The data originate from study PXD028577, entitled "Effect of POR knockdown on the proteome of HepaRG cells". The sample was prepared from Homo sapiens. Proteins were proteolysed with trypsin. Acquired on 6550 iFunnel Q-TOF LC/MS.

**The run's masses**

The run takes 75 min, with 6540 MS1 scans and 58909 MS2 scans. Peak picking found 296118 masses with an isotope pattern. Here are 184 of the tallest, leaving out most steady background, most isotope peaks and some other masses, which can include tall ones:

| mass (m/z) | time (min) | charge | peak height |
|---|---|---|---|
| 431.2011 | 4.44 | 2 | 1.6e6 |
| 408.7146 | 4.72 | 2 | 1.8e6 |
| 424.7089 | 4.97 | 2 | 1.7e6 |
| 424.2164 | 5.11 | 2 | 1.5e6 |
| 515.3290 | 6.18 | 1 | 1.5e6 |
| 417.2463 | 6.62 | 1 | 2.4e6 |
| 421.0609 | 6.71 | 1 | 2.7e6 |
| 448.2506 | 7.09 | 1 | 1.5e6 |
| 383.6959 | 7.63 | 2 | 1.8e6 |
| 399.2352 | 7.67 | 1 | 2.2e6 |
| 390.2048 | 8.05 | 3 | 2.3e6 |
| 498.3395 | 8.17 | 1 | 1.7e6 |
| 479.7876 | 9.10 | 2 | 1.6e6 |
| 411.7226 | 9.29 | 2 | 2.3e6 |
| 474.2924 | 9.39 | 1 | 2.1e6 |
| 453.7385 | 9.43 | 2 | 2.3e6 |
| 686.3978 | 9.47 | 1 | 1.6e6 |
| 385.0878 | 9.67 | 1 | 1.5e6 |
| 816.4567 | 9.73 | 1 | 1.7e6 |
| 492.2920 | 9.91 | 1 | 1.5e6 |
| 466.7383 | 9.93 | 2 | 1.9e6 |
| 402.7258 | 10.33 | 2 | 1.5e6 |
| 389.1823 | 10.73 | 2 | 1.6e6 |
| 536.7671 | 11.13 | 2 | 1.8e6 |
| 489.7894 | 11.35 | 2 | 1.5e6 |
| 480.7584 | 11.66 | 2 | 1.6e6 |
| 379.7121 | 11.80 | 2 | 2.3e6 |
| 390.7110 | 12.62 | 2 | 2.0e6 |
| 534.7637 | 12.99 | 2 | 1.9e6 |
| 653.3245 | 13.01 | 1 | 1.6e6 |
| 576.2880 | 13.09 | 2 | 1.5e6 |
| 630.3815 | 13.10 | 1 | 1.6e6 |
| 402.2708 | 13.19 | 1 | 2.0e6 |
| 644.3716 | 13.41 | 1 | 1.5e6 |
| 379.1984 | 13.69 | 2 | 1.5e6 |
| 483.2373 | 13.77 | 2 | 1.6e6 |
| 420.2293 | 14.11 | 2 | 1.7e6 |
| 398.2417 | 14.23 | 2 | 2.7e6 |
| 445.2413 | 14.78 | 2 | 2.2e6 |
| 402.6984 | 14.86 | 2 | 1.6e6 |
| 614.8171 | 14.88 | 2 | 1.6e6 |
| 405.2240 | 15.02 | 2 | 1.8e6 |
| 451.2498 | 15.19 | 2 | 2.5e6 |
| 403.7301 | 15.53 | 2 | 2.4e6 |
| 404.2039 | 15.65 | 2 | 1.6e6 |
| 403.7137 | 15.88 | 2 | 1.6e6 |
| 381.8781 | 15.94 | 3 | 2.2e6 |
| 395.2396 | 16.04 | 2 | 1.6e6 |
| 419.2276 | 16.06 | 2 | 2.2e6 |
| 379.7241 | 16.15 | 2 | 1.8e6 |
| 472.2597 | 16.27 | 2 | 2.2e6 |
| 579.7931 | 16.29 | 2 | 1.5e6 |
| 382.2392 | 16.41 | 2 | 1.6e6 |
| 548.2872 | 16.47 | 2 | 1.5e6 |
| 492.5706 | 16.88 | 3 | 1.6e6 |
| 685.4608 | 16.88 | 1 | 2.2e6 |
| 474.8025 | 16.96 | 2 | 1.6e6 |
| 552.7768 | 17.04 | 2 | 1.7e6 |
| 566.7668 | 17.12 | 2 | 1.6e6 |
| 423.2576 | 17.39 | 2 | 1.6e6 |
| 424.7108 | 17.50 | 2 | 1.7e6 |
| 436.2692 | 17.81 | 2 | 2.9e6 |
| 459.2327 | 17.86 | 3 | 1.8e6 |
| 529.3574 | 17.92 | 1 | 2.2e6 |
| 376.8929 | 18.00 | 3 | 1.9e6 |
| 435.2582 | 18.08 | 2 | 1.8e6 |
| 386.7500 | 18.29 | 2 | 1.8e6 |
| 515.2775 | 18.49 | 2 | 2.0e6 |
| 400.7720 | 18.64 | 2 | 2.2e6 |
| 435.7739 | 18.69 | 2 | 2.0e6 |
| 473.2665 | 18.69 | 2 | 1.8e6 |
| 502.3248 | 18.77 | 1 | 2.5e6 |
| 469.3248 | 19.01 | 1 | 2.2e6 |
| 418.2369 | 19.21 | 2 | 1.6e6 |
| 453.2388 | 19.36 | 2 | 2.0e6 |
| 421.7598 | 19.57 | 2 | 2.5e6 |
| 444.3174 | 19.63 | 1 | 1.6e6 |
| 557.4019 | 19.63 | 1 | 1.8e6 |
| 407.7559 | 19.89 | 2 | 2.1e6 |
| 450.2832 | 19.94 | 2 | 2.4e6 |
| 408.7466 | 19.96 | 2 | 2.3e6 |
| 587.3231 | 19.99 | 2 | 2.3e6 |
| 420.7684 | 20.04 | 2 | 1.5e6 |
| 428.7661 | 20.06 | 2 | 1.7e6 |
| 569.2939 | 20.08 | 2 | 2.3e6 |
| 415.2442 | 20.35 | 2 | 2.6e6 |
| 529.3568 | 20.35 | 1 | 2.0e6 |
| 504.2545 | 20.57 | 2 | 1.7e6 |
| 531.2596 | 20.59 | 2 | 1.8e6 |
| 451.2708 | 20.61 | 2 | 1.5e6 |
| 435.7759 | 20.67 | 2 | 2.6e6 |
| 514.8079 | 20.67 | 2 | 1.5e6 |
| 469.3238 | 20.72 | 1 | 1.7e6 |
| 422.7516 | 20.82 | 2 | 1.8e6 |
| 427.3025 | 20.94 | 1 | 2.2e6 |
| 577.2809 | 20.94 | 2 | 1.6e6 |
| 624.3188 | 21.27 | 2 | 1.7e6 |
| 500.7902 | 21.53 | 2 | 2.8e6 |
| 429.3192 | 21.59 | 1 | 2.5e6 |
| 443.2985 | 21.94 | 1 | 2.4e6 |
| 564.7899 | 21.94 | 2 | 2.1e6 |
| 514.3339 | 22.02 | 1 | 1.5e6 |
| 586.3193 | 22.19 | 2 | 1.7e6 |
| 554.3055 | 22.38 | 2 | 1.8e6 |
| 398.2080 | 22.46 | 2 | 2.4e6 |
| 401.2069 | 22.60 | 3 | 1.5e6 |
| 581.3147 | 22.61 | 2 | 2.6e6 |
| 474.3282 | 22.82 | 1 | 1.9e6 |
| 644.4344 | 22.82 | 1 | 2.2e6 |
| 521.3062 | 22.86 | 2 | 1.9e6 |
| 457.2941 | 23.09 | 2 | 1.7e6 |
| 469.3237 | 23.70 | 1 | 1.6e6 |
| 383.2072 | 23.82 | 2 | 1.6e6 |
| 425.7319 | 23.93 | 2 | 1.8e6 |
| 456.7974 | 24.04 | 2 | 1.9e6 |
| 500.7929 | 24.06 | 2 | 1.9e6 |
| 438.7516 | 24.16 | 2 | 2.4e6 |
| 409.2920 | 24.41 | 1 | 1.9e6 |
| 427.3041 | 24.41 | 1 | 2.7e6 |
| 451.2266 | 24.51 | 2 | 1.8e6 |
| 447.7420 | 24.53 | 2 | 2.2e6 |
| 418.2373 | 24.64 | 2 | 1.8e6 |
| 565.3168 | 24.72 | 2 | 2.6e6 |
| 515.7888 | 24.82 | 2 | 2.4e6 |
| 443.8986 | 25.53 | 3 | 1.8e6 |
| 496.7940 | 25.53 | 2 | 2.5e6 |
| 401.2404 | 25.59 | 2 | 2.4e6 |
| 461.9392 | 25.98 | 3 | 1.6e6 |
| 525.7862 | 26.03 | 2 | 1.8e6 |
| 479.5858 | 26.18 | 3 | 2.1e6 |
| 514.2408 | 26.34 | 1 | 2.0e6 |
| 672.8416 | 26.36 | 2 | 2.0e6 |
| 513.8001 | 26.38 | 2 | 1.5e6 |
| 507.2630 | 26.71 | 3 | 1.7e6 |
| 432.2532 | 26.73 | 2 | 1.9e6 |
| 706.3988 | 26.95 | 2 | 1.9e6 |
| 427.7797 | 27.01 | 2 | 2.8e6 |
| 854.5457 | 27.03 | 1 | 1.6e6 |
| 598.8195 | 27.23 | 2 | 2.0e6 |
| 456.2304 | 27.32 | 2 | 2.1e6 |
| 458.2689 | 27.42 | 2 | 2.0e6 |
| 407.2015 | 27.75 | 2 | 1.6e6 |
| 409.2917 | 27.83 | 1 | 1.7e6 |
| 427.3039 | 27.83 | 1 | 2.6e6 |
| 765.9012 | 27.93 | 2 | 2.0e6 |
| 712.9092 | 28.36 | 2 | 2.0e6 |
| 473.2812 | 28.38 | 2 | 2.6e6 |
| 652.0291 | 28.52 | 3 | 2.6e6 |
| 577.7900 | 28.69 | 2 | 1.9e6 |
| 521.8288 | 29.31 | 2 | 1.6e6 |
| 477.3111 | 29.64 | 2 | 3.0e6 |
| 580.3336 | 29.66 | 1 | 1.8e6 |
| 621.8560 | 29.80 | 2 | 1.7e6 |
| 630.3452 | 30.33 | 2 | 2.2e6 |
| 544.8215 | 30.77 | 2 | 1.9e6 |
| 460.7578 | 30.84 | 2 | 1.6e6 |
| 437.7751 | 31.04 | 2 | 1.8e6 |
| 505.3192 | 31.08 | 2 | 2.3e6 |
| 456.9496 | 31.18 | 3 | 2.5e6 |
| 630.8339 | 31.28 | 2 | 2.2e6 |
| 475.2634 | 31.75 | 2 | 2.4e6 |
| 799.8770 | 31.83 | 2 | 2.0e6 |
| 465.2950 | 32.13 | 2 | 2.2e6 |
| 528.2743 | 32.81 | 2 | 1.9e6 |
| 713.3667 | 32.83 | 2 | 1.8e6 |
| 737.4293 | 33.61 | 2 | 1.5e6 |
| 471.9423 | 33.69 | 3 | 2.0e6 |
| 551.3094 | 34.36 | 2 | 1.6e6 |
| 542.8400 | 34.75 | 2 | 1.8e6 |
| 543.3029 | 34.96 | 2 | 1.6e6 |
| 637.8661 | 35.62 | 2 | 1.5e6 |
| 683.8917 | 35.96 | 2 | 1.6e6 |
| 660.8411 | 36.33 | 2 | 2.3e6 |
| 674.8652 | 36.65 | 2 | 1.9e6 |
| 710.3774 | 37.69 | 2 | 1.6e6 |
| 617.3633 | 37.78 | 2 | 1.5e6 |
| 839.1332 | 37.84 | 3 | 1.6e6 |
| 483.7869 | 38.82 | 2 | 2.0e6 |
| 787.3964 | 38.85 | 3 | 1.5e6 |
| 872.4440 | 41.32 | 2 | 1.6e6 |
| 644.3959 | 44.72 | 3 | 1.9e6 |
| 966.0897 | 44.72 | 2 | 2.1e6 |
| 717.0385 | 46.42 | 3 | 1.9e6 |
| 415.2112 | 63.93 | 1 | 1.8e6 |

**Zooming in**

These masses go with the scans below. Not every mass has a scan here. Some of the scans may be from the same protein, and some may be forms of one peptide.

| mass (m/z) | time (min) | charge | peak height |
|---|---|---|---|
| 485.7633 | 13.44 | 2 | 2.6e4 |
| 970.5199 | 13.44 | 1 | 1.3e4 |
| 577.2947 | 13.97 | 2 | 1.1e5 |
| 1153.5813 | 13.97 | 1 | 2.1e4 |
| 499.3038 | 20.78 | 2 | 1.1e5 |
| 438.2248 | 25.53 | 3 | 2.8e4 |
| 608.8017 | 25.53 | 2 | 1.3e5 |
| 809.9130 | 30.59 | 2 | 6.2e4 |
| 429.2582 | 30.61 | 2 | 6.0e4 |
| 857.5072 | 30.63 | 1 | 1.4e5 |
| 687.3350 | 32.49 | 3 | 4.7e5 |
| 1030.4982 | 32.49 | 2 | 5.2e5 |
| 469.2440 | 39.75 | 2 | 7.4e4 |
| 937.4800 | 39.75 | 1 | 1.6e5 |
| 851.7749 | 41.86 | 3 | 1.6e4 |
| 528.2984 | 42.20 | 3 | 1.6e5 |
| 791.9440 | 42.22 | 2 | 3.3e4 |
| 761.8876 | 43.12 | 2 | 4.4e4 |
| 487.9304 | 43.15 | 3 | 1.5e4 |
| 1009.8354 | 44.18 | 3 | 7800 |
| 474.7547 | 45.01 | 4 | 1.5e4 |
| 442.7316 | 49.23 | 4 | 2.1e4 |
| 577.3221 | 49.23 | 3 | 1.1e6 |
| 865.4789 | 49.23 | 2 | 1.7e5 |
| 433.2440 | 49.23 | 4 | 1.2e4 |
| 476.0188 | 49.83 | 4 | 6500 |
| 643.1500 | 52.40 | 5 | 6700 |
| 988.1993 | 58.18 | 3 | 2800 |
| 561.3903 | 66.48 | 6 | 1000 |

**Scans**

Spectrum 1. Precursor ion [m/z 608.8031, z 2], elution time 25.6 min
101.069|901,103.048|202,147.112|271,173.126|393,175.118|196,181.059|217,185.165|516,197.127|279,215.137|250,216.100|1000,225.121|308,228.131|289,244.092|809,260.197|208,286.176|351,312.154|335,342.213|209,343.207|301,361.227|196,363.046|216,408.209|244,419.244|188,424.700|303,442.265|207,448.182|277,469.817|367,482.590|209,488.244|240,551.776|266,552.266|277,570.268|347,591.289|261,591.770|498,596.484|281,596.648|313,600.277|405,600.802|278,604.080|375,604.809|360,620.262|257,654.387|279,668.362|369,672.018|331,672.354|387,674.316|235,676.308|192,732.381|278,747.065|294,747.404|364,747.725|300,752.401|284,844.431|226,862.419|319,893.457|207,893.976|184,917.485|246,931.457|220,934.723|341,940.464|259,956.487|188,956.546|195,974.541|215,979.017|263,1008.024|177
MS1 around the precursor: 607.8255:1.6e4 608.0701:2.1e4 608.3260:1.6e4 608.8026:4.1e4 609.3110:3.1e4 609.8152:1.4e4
Ranked matches:
1. NEGFDLLHSGK	very likely
Protein: All-trans-retinol dehydrogenase [NAD(+)] ADH1B (ADH1B, P00325) (or a close relative)
Explained peaks:
147.112 y_1
216.100 a_2
244.092 b_2
448.182 b_4
551.776 y_10²⁺
600.277 parent-NH3²⁺
654.387 y_6
752.401 y_7-NH3
956.487 y_9-NH3

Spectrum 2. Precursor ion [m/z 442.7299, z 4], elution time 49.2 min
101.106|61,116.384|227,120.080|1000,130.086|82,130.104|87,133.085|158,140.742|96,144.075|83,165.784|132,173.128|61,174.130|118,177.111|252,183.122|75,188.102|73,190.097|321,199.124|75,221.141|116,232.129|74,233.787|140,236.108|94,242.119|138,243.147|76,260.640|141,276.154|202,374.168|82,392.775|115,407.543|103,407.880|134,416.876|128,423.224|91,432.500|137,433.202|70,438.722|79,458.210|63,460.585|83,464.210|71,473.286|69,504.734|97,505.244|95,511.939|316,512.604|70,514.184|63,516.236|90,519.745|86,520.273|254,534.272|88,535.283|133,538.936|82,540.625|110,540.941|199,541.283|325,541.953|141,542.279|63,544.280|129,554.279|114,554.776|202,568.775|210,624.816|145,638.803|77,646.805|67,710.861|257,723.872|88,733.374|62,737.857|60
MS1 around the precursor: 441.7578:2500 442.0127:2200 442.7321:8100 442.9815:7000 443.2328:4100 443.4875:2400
Ranked matches:
1. FSLDALITHVLPFEK and a calcium ion in place of two protons (+37.947 Da), position not fixed by the fragments	long shot
Protein: All-trans-retinol dehydrogenase [NAD(+)] ADH1B (ADH1B, P00325) (or a close relative), if the peptide is right
Explained peaks:
101.106 immonium K
120.080 immonium F
130.086 y_1-NH3
260.640 y_4²⁺
276.154 y_2
374.168 int PFE
423.224 y_3
511.939 y_13³⁺
520.273 y_4
540.941 y_14³⁺
624.816 b_11²⁺
710.861 y_12²⁺

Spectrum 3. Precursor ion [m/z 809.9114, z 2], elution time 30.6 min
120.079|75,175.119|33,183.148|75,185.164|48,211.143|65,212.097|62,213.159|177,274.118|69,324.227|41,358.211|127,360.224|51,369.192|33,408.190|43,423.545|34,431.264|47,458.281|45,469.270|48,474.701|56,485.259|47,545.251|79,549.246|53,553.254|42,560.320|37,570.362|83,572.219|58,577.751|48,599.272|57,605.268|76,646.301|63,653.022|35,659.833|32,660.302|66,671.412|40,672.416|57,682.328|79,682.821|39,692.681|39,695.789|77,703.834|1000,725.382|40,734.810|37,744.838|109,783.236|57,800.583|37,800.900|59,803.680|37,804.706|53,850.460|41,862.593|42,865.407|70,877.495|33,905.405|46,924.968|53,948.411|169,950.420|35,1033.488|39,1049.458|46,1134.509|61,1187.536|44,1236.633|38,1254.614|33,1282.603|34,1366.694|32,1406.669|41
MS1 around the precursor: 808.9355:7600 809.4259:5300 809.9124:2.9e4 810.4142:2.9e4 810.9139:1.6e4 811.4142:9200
Ranked matches:
1. VIPLFTPQC[Carbamidomethyl]GK[Carbamyl]C[Carbamidomethyl]R	toss-up
Protein: All-trans-retinol dehydrogenase [NAD(+)] ADH1B (ADH1B, P00325) (or a close relative), if the peptide is right
Explained peaks:
120.079 immonium F
175.119 y_1
183.148 int IP-CO
185.164 a_2
211.143 int IP
213.159 b_2
324.227 int IPL
358.211 int PLF
570.362 b_5
646.301 y_10-H2O²⁺
671.412 b_6
703.834 y_11²⁺
800.900 parent-H2O²⁺
948.411 y_7
1049.458 y_8
1406.669 y_11

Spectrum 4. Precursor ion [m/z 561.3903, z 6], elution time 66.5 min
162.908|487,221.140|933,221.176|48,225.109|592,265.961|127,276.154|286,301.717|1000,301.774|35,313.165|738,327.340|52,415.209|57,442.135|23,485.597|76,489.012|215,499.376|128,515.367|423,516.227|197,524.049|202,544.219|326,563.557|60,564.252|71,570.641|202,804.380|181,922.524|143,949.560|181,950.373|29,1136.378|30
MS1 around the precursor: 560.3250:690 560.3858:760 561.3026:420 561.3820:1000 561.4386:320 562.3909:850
Ranked matches: not identified

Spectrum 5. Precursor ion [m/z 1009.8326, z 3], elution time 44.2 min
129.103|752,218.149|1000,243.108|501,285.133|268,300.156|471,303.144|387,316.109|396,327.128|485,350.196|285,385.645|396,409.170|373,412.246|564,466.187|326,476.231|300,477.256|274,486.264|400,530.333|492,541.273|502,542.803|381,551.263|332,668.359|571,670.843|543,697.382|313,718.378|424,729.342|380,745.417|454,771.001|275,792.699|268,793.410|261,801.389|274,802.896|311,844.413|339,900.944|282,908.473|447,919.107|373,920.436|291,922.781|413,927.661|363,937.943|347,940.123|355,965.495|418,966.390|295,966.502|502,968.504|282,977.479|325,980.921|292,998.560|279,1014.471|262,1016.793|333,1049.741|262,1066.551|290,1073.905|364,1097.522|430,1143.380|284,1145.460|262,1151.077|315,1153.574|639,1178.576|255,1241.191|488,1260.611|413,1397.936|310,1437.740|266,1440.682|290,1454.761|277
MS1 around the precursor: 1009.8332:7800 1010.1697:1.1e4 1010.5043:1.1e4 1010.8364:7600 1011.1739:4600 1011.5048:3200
Ranked matches:
1. IDAASPLEK[Carbamyl]VC[Carbamidomethyl]LIGC[Carbamidomethyl]GFSTGYGSAVNVAK	toss-up
Protein: All-trans-retinol dehydrogenase [NAD(+)] ADH1B (ADH1B, P00325) (or a close relative), if the peptide is right
Explained peaks:
129.103 y_1-H2O
218.149 y_2
300.156 b_3
409.170 int STGY
530.333 y_5
668.359 b_7
670.843 b_12²⁺
718.378 b_13-H2O²⁺
745.417 y_8
844.413 y_17²⁺
900.944 y_18²⁺
908.473 y_9
937.943 b_17²⁺
965.495 y_10
966.502 y_10 iso1
968.504 b_9
1066.551 y_11
1153.574 y_12

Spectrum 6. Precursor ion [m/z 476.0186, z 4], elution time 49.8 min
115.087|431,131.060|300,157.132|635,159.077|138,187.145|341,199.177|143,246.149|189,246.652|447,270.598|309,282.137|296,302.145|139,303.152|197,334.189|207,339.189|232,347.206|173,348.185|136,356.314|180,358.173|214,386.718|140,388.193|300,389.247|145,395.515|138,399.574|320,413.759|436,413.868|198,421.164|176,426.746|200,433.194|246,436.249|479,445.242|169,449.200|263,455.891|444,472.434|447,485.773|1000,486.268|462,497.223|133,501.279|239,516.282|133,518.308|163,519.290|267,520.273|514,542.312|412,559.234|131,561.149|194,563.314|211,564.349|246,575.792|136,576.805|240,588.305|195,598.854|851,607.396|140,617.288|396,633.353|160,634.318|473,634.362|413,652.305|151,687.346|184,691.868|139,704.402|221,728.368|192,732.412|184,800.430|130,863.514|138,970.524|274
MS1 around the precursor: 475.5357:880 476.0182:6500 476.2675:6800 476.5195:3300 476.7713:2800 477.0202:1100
Ranked matches:
1. [Carbamyl]-KFSLDALITHVLPFEK	long shot
2. K[Carbamyl]FSLDALITHVLPFEK	long shot
The site of the modification is ambiguous.
Protein: All-trans-retinol dehydrogenase [NAD(+)] ADH1B (ADH1B, P00325) (or a close relative), if the peptide is right
Explained peaks for the leading candidate:
302.145 b_2-NH3
388.193 b_3-H2O
399.574 y_10³⁺
485.773 y_8²⁺
501.279 b_4-H2O
519.290 b_4
520.273 y_4
542.312 y_9²⁺
576.805 b_10-NH3²⁺
598.854 y_10²⁺
617.288 b_5-NH3
633.353 y_5
634.318 b_5
634.362 y_11²⁺
687.346 b_6-H2O
800.430 b_7-H2O
970.524 y_8

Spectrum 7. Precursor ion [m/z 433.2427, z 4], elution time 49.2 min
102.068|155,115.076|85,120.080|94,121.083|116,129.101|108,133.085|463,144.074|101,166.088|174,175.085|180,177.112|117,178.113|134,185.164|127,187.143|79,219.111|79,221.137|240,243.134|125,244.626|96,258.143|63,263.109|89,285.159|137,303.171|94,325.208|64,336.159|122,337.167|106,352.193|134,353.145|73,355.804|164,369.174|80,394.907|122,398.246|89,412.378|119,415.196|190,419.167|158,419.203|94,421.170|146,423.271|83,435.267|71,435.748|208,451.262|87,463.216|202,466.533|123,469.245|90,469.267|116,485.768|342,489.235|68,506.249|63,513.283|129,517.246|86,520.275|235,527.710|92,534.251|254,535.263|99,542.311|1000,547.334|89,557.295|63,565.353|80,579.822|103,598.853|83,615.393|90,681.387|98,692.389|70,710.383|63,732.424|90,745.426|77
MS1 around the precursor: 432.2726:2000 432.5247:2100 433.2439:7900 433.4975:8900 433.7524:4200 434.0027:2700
Ranked matches:
1. FSLDALITHVLPFEK	very likely
Protein: All-trans-retinol dehydrogenase [NAD(+)] ADH1B (ADH1B, P00325) (or a close relative)
Explained peaks:
120.080 immonium F
129.101 y_1-H2O
258.143 y_2-H2O
352.193 int ITH
451.262 int ITHV
463.216 b_4
485.768 y_8²⁺
520.275 y_4
534.251 b_5
542.311 y_9²⁺
598.853 y_10²⁺
732.424 y_6

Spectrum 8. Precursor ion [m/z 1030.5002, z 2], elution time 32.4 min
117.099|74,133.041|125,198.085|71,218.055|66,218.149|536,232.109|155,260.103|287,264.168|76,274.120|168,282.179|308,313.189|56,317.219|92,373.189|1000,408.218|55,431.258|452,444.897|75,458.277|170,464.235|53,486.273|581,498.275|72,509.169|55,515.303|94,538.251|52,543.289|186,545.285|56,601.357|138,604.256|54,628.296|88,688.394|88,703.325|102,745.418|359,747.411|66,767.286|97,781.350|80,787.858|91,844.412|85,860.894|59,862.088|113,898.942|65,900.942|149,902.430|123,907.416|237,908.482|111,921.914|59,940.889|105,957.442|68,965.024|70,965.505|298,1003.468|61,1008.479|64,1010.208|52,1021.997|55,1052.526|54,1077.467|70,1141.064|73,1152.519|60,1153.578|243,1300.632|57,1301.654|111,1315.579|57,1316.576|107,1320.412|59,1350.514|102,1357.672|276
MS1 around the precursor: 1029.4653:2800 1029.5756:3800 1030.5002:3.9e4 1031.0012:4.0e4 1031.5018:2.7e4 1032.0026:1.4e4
Ranked matches:
1. VC[Carbamidomethyl]LIGC[Carbamidomethyl]GFSTGYGSAVNVAK	near certain
Protein: All-trans-retinol dehydrogenase [NAD(+)] ADH1B (ADH1B, P00325) (or a close relative)
Explained peaks:
133.041 immonium C(cam)
218.149 y_2
232.109 a_2
260.103 b_2
274.120 int C[Carbamidomethyl]L
313.189 int VNV
317.219 y_3
373.189 b_3
431.258 y_4
458.277 a_4
486.273 b_4
515.303 a_5
543.289 b_5
601.357 y_6
688.394 y_7
703.325 b_6
745.418 y_8
787.858 y_16²⁺
844.412 y_17²⁺
900.942 y_18²⁺
907.416 b_8
908.482 y_9
965.505 y_10
1021.997 parent-NH3²⁺
1077.467 b_10-H2O
1152.519 b_11
1153.578 y_12
1300.632 y_13
1315.579 b_12
1357.672 y_14

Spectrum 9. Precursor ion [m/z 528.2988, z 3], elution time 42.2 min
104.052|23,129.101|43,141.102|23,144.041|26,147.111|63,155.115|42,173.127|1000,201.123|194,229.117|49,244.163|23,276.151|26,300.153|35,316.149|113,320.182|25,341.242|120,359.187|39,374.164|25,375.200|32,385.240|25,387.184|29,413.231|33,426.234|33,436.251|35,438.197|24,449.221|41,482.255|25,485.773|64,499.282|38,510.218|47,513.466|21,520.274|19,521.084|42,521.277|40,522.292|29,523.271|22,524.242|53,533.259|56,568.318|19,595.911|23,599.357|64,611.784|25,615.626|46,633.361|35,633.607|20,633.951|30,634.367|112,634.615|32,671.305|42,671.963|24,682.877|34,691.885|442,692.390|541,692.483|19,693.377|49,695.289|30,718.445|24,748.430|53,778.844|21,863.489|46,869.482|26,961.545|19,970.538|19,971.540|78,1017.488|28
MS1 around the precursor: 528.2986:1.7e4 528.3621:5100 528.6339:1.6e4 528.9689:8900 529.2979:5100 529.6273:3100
Against scan 7, this peptide measures about 147.07 Da lighter. Shared peaks include scan 7's y_4 and y_8²⁺. Shifted by that mass: that scan's b_4 to 316.149 (b_3 here), b_5 to 387.184 (b_4 here).
Ranked matches:
1. SLDALITHVLPFEK	near certain
Protein: All-trans-retinol dehydrogenase [NAD(+)] ADH1B (ADH1B, P00325) (or a close relative)
Explained peaks:
129.101 y_1-H2O
147.111 y_1
173.127 a_2
201.123 b_2
229.117 int LD
276.151 y_2
300.153 int LDA
316.149 b_3
387.184 b_4
426.234 b_8²⁺
482.255 b_5-H2O
485.773 y_8²⁺
520.274 y_4
522.292 parent-H2O³⁺
633.361 y_5
634.367 y_11²⁺
682.877 y_12-H2O²⁺
691.885 y_12²⁺
692.390 y_12²⁺ iso1
748.430 y_13²⁺
869.482 y_7
970.538 y_8

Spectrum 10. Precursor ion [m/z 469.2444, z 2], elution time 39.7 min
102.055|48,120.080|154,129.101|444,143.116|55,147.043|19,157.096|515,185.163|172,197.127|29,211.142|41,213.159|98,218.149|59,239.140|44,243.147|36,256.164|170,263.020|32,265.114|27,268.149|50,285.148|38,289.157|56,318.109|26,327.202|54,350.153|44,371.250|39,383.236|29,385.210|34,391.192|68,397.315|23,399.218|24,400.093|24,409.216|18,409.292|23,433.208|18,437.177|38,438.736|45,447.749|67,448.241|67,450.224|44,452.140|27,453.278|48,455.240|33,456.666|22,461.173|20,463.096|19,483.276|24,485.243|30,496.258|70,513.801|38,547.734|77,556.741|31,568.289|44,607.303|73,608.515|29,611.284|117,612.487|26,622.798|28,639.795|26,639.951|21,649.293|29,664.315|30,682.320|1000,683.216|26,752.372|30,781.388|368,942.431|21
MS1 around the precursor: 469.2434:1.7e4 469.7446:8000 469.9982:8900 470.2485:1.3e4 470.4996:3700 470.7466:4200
Ranked matches:
1. [Carbamyl]-LVADFMAK	very likely
Protein: All-trans-retinol dehydrogenase [NAD(+)] ADH1B (ADH1B, P00325) (or a close relative)
Explained peaks:
120.080 immonium F
129.101 a_1
157.096 b_1
218.149 y_2
256.164 b_2
327.202 b_3
350.153 int FMA
433.208 int VADF
496.258 y_4
611.284 y_5
664.315 y_6-H2O
682.320 y_6
781.388 y_7

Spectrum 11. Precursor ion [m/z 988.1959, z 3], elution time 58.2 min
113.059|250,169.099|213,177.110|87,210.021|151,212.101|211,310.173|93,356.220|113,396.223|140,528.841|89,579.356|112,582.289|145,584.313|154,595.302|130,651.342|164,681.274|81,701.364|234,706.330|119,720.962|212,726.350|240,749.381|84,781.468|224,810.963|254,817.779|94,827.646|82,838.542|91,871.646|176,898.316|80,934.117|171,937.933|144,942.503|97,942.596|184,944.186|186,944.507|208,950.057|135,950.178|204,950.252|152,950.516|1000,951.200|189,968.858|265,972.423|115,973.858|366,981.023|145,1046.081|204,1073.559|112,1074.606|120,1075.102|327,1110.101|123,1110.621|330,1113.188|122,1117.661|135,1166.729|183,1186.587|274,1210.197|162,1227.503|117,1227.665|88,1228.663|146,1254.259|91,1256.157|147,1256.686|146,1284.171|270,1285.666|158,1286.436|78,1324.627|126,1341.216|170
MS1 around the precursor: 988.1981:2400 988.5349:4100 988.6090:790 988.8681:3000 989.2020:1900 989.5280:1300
Ranked matches:
1. [Carbamyl]-APALGGSFAGLEPMGLLWALEPEKPLVR	long shot
Protein: Acyl-coenzyme A thioesterase 1 (ACOT1, Q86TX2) (or a close relative), if the peptide is right
Explained peaks:
212.101 b_2
396.223 b_4
726.350 b_8-H2O
810.963 y_14²⁺
950.178 y_27³⁺
950.516 y_8-NH3
981.023 y_17-NH3²⁺
1046.081 y_18²⁺
1074.606 y_19²⁺
1110.101 y_20²⁺
1284.171 y_24²⁺
1324.627 b_14-H2O

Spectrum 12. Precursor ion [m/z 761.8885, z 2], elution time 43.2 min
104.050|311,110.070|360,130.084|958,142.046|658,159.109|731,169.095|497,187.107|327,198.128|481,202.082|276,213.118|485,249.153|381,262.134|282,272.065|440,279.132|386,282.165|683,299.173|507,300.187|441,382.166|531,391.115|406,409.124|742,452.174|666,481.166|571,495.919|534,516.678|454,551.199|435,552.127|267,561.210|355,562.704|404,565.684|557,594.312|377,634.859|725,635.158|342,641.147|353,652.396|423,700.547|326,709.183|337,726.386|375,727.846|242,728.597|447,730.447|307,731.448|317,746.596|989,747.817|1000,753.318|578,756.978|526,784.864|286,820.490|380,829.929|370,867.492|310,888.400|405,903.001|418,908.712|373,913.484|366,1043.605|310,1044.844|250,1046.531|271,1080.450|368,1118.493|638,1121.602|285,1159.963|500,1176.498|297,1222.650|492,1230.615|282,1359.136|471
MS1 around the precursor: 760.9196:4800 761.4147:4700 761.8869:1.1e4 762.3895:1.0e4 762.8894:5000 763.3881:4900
Ranked matches:
1. C[Carbamidomethyl]Q[Ammonia-loss]HAAEIITDLLR	toss-up
Protein: Far upstream element-binding protein 1 (FUBP1, Q96AE4), if the peptide is right
Explained peaks:
110.070 immonium H
272.065 b_2
391.115 b_3-H2O
409.124 b_3
551.199 b_5
730.447 y_6
888.400 b_8-H2O
1043.605 y_9

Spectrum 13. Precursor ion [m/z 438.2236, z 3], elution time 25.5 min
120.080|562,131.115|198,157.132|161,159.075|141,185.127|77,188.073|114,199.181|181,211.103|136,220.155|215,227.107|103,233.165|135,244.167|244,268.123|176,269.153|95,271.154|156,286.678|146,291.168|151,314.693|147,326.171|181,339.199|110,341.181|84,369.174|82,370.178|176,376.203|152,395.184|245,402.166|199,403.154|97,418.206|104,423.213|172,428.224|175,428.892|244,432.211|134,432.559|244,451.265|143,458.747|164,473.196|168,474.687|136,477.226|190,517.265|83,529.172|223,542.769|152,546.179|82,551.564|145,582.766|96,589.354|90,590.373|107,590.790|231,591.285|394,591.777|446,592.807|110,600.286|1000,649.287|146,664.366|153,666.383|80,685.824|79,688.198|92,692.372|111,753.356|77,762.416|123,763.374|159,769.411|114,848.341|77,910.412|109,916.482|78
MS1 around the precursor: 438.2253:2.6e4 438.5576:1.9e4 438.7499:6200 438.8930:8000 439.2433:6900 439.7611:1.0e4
Ranked matches:
1. IN[Ammonia-loss]EGFDLLHSGK	toss-up
Protein: All-trans-retinol dehydrogenase [NAD(+)] ADH1B (ADH1B, P00325) (or a close relative), if the peptide is right
Explained peaks:
120.080 immonium F
271.154 y_5²⁺
291.168 y_3
376.203 y_7-H2O²⁺
428.224 y_4
432.211 parent-H2O³⁺
451.265 int LLHS
458.747 y_8²⁺
542.769 y_10-H2O²⁺
591.285 y_11-H2O²⁺
591.777 y_11-NH3²⁺
600.286 y_11²⁺
769.411 y_7
916.482 y_8

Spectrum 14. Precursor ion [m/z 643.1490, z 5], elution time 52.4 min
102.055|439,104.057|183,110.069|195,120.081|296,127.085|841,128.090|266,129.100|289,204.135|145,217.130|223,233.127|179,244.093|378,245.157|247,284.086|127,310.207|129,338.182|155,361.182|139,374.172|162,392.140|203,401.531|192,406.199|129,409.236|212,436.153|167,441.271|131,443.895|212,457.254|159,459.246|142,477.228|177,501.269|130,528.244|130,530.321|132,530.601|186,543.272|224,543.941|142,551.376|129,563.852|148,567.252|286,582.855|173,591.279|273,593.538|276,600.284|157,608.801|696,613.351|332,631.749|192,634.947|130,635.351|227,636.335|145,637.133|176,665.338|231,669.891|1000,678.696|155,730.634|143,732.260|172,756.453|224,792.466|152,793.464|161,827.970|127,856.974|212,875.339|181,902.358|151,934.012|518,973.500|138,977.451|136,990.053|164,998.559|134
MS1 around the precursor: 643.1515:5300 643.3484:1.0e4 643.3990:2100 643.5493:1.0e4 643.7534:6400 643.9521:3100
Ranked matches: none found

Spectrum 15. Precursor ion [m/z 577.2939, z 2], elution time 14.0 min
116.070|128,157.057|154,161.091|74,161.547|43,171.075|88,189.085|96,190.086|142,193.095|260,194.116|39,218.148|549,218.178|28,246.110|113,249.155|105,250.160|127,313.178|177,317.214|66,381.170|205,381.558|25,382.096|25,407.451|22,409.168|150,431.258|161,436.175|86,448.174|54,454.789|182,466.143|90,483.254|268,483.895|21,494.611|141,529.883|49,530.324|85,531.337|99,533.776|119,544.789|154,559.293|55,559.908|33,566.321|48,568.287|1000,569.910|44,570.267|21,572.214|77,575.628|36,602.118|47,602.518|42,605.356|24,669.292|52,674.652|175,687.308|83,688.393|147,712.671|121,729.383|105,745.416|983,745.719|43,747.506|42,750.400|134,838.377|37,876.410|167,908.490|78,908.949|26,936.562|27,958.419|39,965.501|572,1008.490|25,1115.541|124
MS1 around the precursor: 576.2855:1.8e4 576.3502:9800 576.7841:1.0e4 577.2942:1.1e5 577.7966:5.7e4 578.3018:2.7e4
Compared with scan 8, this peptide measures about 906.41 Da lighter. Shared peaks include that scan's y_2, y_3, y_4, y_7, y_8 and y_10. Shifted by that mass: that scan's b_11 to 246.110 (b_3 here), b_12 to 409.168 (b_4 here).
Ranked matches:
1. STGYGSAVNVAK	near certain
Protein: All-trans-retinol dehydrogenase [NAD(+)] ADH1B (ADH1B, P00325) (or a close relative)
Explained peaks:
161.091 a_2
171.075 b_2-H2O
189.085 b_2
218.148 y_2
246.110 b_3
317.214 y_3
409.168 b_4
431.258 y_4
448.174 b_5-H2O
483.254 y_10²⁺
530.324 y_5
533.776 y_11²⁺
568.287 parent-H2O²⁺
688.393 y_7
745.416 y_8
965.501 y_10

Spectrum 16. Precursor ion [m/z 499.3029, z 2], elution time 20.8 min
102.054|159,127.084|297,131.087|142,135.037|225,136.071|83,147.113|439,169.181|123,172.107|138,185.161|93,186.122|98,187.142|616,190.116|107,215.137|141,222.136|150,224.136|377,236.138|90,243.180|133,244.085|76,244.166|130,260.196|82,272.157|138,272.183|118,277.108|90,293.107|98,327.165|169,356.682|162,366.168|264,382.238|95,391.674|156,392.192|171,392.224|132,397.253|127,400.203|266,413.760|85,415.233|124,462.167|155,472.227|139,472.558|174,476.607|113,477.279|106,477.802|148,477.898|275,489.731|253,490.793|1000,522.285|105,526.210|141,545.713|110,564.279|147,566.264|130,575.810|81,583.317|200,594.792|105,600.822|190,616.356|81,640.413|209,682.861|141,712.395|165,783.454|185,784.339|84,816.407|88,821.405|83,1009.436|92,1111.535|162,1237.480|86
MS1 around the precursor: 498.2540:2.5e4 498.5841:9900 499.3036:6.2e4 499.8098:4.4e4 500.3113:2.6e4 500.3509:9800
Ranked matches: unknown

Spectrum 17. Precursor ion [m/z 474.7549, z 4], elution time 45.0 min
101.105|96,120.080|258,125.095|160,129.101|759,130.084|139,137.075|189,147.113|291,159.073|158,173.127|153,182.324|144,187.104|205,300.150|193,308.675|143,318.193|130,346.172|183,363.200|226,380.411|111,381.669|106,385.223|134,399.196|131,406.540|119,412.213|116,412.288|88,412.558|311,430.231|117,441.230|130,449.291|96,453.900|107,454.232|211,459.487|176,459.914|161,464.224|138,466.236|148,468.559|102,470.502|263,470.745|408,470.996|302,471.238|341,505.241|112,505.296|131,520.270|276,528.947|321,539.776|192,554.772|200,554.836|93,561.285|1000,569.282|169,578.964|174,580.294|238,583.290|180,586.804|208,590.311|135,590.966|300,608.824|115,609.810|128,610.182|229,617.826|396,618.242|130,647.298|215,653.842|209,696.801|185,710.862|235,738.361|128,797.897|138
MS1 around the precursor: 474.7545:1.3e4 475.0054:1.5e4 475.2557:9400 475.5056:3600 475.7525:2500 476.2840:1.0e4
Ranked matches: no peptide assigned

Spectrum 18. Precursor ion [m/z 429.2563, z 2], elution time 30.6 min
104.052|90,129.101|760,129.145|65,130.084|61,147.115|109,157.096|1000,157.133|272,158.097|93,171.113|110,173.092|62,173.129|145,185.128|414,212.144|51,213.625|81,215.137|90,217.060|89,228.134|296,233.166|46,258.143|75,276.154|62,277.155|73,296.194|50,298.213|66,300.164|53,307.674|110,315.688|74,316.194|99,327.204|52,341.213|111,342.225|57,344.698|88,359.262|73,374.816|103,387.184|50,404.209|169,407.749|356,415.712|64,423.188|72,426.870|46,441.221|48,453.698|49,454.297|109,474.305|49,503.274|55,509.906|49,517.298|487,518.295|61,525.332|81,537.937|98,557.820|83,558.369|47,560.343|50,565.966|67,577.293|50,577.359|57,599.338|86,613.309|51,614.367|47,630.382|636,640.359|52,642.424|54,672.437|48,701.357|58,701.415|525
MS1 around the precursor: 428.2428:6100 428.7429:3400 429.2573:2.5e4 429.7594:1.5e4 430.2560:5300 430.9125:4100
Ranked matches:
1. [Carbamyl]-LALIQEK	very likely
Protein: Glutathione S-transferase A2 (GSTA2, P09210)
Explained peaks:
129.101 a_1
130.084 y_1-NH3
147.115 y_1
157.096 b_1
157.133 int AL-CO
185.128 int AL
228.134 b_2
258.143 y_2-H2O
276.154 y_2
298.213 int ALI
315.688 y_5²⁺
341.213 b_3
387.184 y_3-NH3
404.209 y_3
454.297 b_4
517.298 y_4
630.382 y_5
701.415 y_6

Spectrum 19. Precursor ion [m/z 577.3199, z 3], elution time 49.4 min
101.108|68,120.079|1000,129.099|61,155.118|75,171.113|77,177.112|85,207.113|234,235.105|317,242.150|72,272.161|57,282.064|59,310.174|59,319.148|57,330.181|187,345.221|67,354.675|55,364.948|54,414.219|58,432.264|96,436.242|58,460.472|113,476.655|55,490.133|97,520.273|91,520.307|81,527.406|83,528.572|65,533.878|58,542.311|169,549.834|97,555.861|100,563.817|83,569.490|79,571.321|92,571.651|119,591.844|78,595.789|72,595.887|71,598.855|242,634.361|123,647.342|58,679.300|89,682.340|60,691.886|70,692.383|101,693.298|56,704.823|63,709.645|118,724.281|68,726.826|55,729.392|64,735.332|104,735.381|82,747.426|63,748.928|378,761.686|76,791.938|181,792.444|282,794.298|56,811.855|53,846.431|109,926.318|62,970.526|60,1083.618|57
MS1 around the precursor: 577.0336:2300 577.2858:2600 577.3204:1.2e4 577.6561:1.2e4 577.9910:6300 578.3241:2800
Same neutral mass as scan 7, at another charge and at about the same time. Recurring here: scan 7's y_4, y_9²⁺ and y_10²⁺.
Ranked matches:
1. FSLDALITHVLPFEK	near certain
Protein: All-trans-retinol dehydrogenase [NAD(+)] ADH1B (ADH1B, P00325) (or a close relative)
Explained peaks:
101.108 immonium K
120.079 immonium F
207.113 a_2
235.105 b_2
330.181 b_3-H2O
520.273 y_4
542.311 y_9²⁺
571.321 parent-H2O³⁺
571.651 parent-NH3³⁺
598.855 y_10²⁺
647.342 b_6
691.886 y_12²⁺
692.383 y_12²⁺ iso1
791.938 y_14²⁺
792.444 y_14²⁺ iso1
970.526 y_8
1083.618 y_9

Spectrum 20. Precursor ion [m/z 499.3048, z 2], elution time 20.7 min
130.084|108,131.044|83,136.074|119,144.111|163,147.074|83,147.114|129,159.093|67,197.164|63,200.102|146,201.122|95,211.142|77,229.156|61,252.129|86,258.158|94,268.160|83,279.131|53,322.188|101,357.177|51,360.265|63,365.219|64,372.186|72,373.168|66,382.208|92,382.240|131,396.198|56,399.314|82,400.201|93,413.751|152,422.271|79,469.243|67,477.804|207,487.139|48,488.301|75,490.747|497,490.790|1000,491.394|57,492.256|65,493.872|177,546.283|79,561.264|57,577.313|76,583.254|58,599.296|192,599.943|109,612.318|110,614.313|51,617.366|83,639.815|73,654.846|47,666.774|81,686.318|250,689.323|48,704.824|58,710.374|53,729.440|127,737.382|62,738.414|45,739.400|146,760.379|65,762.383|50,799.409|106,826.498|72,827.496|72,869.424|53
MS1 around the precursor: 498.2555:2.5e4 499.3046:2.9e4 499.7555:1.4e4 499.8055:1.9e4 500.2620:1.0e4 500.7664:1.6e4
Ranked matches:
1. K[Carbamyl]PIQEVLK	likely
2. [Carbamyl]-KPIQEVLK	long shot
The site of the modification is ambiguous.
Protein: All-trans-retinol dehydrogenase [NAD(+)] ADH1B (ADH1B, P00325) (or a close relative)
Explained peaks for the leading candidate:
130.084 y_1-NH3
144.111 a_1
147.114 y_1
252.129 b_2-NH3
365.219 b_3-NH3
382.240 b_3
413.751 y_7²⁺
488.301 y_4
490.790 parent-NH3²⁺
729.440 y_6
738.414 b_6
826.498 y_7
827.496 y_7 iso1

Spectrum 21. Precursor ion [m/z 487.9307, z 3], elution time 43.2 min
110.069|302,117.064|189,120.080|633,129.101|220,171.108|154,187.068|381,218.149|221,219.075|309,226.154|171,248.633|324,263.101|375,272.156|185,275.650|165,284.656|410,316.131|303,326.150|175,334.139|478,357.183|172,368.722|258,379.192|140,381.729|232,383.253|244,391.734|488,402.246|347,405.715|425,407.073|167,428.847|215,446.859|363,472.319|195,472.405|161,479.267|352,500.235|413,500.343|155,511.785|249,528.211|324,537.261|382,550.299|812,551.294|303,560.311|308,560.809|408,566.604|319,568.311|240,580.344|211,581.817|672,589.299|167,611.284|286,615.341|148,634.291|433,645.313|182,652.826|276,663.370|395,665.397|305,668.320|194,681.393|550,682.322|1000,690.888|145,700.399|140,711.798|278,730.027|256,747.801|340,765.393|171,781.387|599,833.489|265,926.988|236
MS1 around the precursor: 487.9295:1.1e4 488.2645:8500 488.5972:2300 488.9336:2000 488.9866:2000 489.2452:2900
Relative to scan 10, this peptide measures about 524.30 Da heavier. Recurring here: that scan's y_2, y_5, y_6 and y_7. Shifted by that mass: scan 10's b_1 to 681.393 (b_6 here).
Ranked matches:
1. EGIPK[Carbamyl]LVADFMAK	likely
2. [Carbamyl]-EGIPKLVADFMAK	long shot
The site of the modification is ambiguous.
Protein: All-trans-retinol dehydrogenase [NAD(+)] ADH1B (ADH1B, P00325)
Explained peaks for the leading candidate:
120.080 immonium F
129.101 y_1-H2O
187.068 b_2
218.149 y_2
248.633 y_4²⁺
272.156 a_3
275.650 b_5-H2O²⁺
284.656 b_5²⁺
334.139 int ADF
379.192 b_4-H2O
381.729 b_7-H2O²⁺
550.299 b_5-H2O
568.311 b_5
581.817 y_10²⁺
611.284 y_5
681.393 b_6
682.322 y_6
781.387 y_7
833.489 b_8-H2O

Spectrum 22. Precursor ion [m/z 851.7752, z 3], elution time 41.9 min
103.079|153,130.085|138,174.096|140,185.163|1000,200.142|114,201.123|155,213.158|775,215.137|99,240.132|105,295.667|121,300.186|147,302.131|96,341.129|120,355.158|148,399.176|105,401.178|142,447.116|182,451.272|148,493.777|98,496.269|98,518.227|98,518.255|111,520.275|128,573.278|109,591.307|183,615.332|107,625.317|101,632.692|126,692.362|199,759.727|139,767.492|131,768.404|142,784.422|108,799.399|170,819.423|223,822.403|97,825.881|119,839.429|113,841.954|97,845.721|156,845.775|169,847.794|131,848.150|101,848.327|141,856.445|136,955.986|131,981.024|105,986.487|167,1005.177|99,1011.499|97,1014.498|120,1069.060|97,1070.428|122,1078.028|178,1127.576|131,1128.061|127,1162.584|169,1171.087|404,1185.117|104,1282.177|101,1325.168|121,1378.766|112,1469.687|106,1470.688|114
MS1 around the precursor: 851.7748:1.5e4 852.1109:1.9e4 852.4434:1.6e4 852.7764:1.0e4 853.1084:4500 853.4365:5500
Ranked matches:
1. VLSVDESIIKPEQEFFTAPFEK	near certain
Protein: Anoctamin-6 (ANO6, Q4KMQ2)
Explained peaks:
130.085 y_1-NH3
185.163 a_2
201.123 int LS
213.158 b_2
300.186 b_3
302.131 int SVD
355.158 int PEQ
496.269 b_5-H2O
520.275 y_4
591.307 y_5
625.317 b_6-H2O
692.362 y_6
784.422 b_14²⁺
799.399 y_13²⁺
822.403 y_7-NH3
839.429 y_7
845.775 parent-H2O³⁺
955.986 y_16²⁺
986.487 y_8
1011.499 y_17-H2O²⁺
1078.028 y_18²⁺
1127.576 y_19²⁺
1162.584 y_20-NH3²⁺
1171.087 y_20²⁺
1469.687 y_12
1470.688 y_12 iso1

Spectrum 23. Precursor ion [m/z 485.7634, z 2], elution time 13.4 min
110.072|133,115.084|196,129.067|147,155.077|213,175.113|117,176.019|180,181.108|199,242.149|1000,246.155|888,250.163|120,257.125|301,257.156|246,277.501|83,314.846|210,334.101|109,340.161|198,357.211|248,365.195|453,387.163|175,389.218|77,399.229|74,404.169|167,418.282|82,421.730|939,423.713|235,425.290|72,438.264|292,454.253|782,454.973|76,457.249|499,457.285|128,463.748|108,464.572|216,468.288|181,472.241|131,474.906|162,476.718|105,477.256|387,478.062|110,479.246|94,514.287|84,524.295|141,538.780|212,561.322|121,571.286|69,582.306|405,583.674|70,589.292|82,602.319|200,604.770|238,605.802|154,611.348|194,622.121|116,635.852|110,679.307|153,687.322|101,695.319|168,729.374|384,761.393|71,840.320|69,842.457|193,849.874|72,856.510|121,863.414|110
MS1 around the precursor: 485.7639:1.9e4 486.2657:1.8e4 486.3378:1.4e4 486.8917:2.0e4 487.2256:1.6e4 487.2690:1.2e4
Ranked matches:
1. GALFQAHAR	near certain
Protein: Acyl-coenzyme A thioesterase 1 (ACOT1, Q86TX2) (or a close relative)
Explained peaks:
110.072 immonium H
129.067 b_2
242.149 b_3
246.155 y_2
365.195 y_6²⁺
389.218 b_4
421.730 y_7²⁺
454.253 y_4
457.249 y_8²⁺
477.256 parent-NH3²⁺
571.286 b_6-NH3
582.306 y_5
729.374 y_6
842.457 y_7

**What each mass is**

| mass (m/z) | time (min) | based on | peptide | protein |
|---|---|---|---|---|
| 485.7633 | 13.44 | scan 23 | GALFQAHAR | ACOT1 (or a close relative) |
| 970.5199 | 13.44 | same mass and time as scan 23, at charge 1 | GALFQAHAR | ACOT1 (or a close relative) |
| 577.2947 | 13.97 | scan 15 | STGYGSAVNVAK | ADH1B (or a close relative) |
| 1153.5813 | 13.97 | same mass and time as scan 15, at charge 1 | STGYGSAVNVAK | ADH1B (or a close relative) |
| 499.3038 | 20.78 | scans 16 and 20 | K[Carbamyl]PIQEVLK (site uncertain) | ADH1B (or a close relative) |
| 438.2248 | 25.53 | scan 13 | IN[Ammonia-loss]EGFDLLHSGK (uncertain) | ADH1B (or a close relative), if the peptide is right |
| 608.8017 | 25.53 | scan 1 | NEGFDLLHSGK | ADH1B (or a close relative) |
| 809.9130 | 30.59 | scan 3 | VIPLFTPQC[Carbamidomethyl]GK[Carbamyl]C[Carbamidomethyl]R (only a guess) | ADH1B (or a close relative), if the peptide is right |
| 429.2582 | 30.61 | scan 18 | [Carbamyl]-LALIQEK | GSTA2 |
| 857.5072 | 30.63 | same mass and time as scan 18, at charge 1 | [Carbamyl]-LALIQEK | GSTA2 |
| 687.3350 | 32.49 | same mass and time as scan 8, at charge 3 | VC[Carbamidomethyl]LIGC[Carbamidomethyl]GFSTGYGSAVNVAK | ADH1B (or a close relative) |
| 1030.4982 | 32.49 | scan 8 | VC[Carbamidomethyl]LIGC[Carbamidomethyl]GFSTGYGSAVNVAK | ADH1B (or a close relative) |
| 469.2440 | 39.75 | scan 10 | [Carbamyl]-LVADFMAK | ADH1B (or a close relative) |
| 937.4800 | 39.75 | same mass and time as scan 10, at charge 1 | [Carbamyl]-LVADFMAK | ADH1B (or a close relative) |
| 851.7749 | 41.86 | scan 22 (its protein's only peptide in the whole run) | VLSVDESIIKPEQEFFTAPFEK | ANO6 (rests on one peptide) |
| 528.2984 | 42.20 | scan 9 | SLDALITHVLPFEK | ADH1B (or a close relative) |
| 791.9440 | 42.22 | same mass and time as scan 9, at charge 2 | SLDALITHVLPFEK | ADH1B (or a close relative) |
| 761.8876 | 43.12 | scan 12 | C[Carbamidomethyl]Q[Ammonia-loss]HAAEIITDLLR (only a guess) | FUBP1, if the peptide is right |
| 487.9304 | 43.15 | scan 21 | EGIPK[Carbamyl]LVADFMAK (site uncertain) | ADH1B |
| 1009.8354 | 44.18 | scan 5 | IDAASPLEK[Carbamyl]VC[Carbamidomethyl]LIGC[Carbamidomethyl]GFSTGYGSAVNVAK (only a guess) | ADH1B (or a close relative), if the peptide is right |
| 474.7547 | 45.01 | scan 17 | unknown | - |
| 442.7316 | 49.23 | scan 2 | FSLDALITHVLPFEK and a calcium ion in place of two protons (+37.947 Da), position not fixed by the fragments (only a guess) | ADH1B (or a close relative), if the peptide is right |
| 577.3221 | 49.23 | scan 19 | FSLDALITHVLPFEK | ADH1B (or a close relative) |
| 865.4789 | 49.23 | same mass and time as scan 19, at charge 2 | FSLDALITHVLPFEK | ADH1B (or a close relative) |
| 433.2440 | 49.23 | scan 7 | FSLDALITHVLPFEK | ADH1B (or a close relative) |
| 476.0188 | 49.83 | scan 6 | [Carbamyl]-KFSLDALITHVLPFEK (only a guess) | ADH1B (or a close relative), if the peptide is right |
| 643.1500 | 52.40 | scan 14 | unknown | - |
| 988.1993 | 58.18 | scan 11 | [Carbamyl]-APALGGSFAGLEPMGLLWALEPEKPLVR (only a guess) | ACOT1 (or a close relative), if the peptide is right |
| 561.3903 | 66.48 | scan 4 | unknown | - |

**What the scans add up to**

- Scans 1, 7, 8, 9, 10, 15, 19, 20 and 21: 8 peptides of All-trans-retinol dehydrogenase [NAD(+)] ADH1B (ADH1B, P00325). These scans cover residues 170-189, 249-256, 327-339, 341-355 and 357-367 of its 375 residues. 7 of the peptides could also come from a close relative. Scans 2, 3, 5, 6 and 13 may belong here too.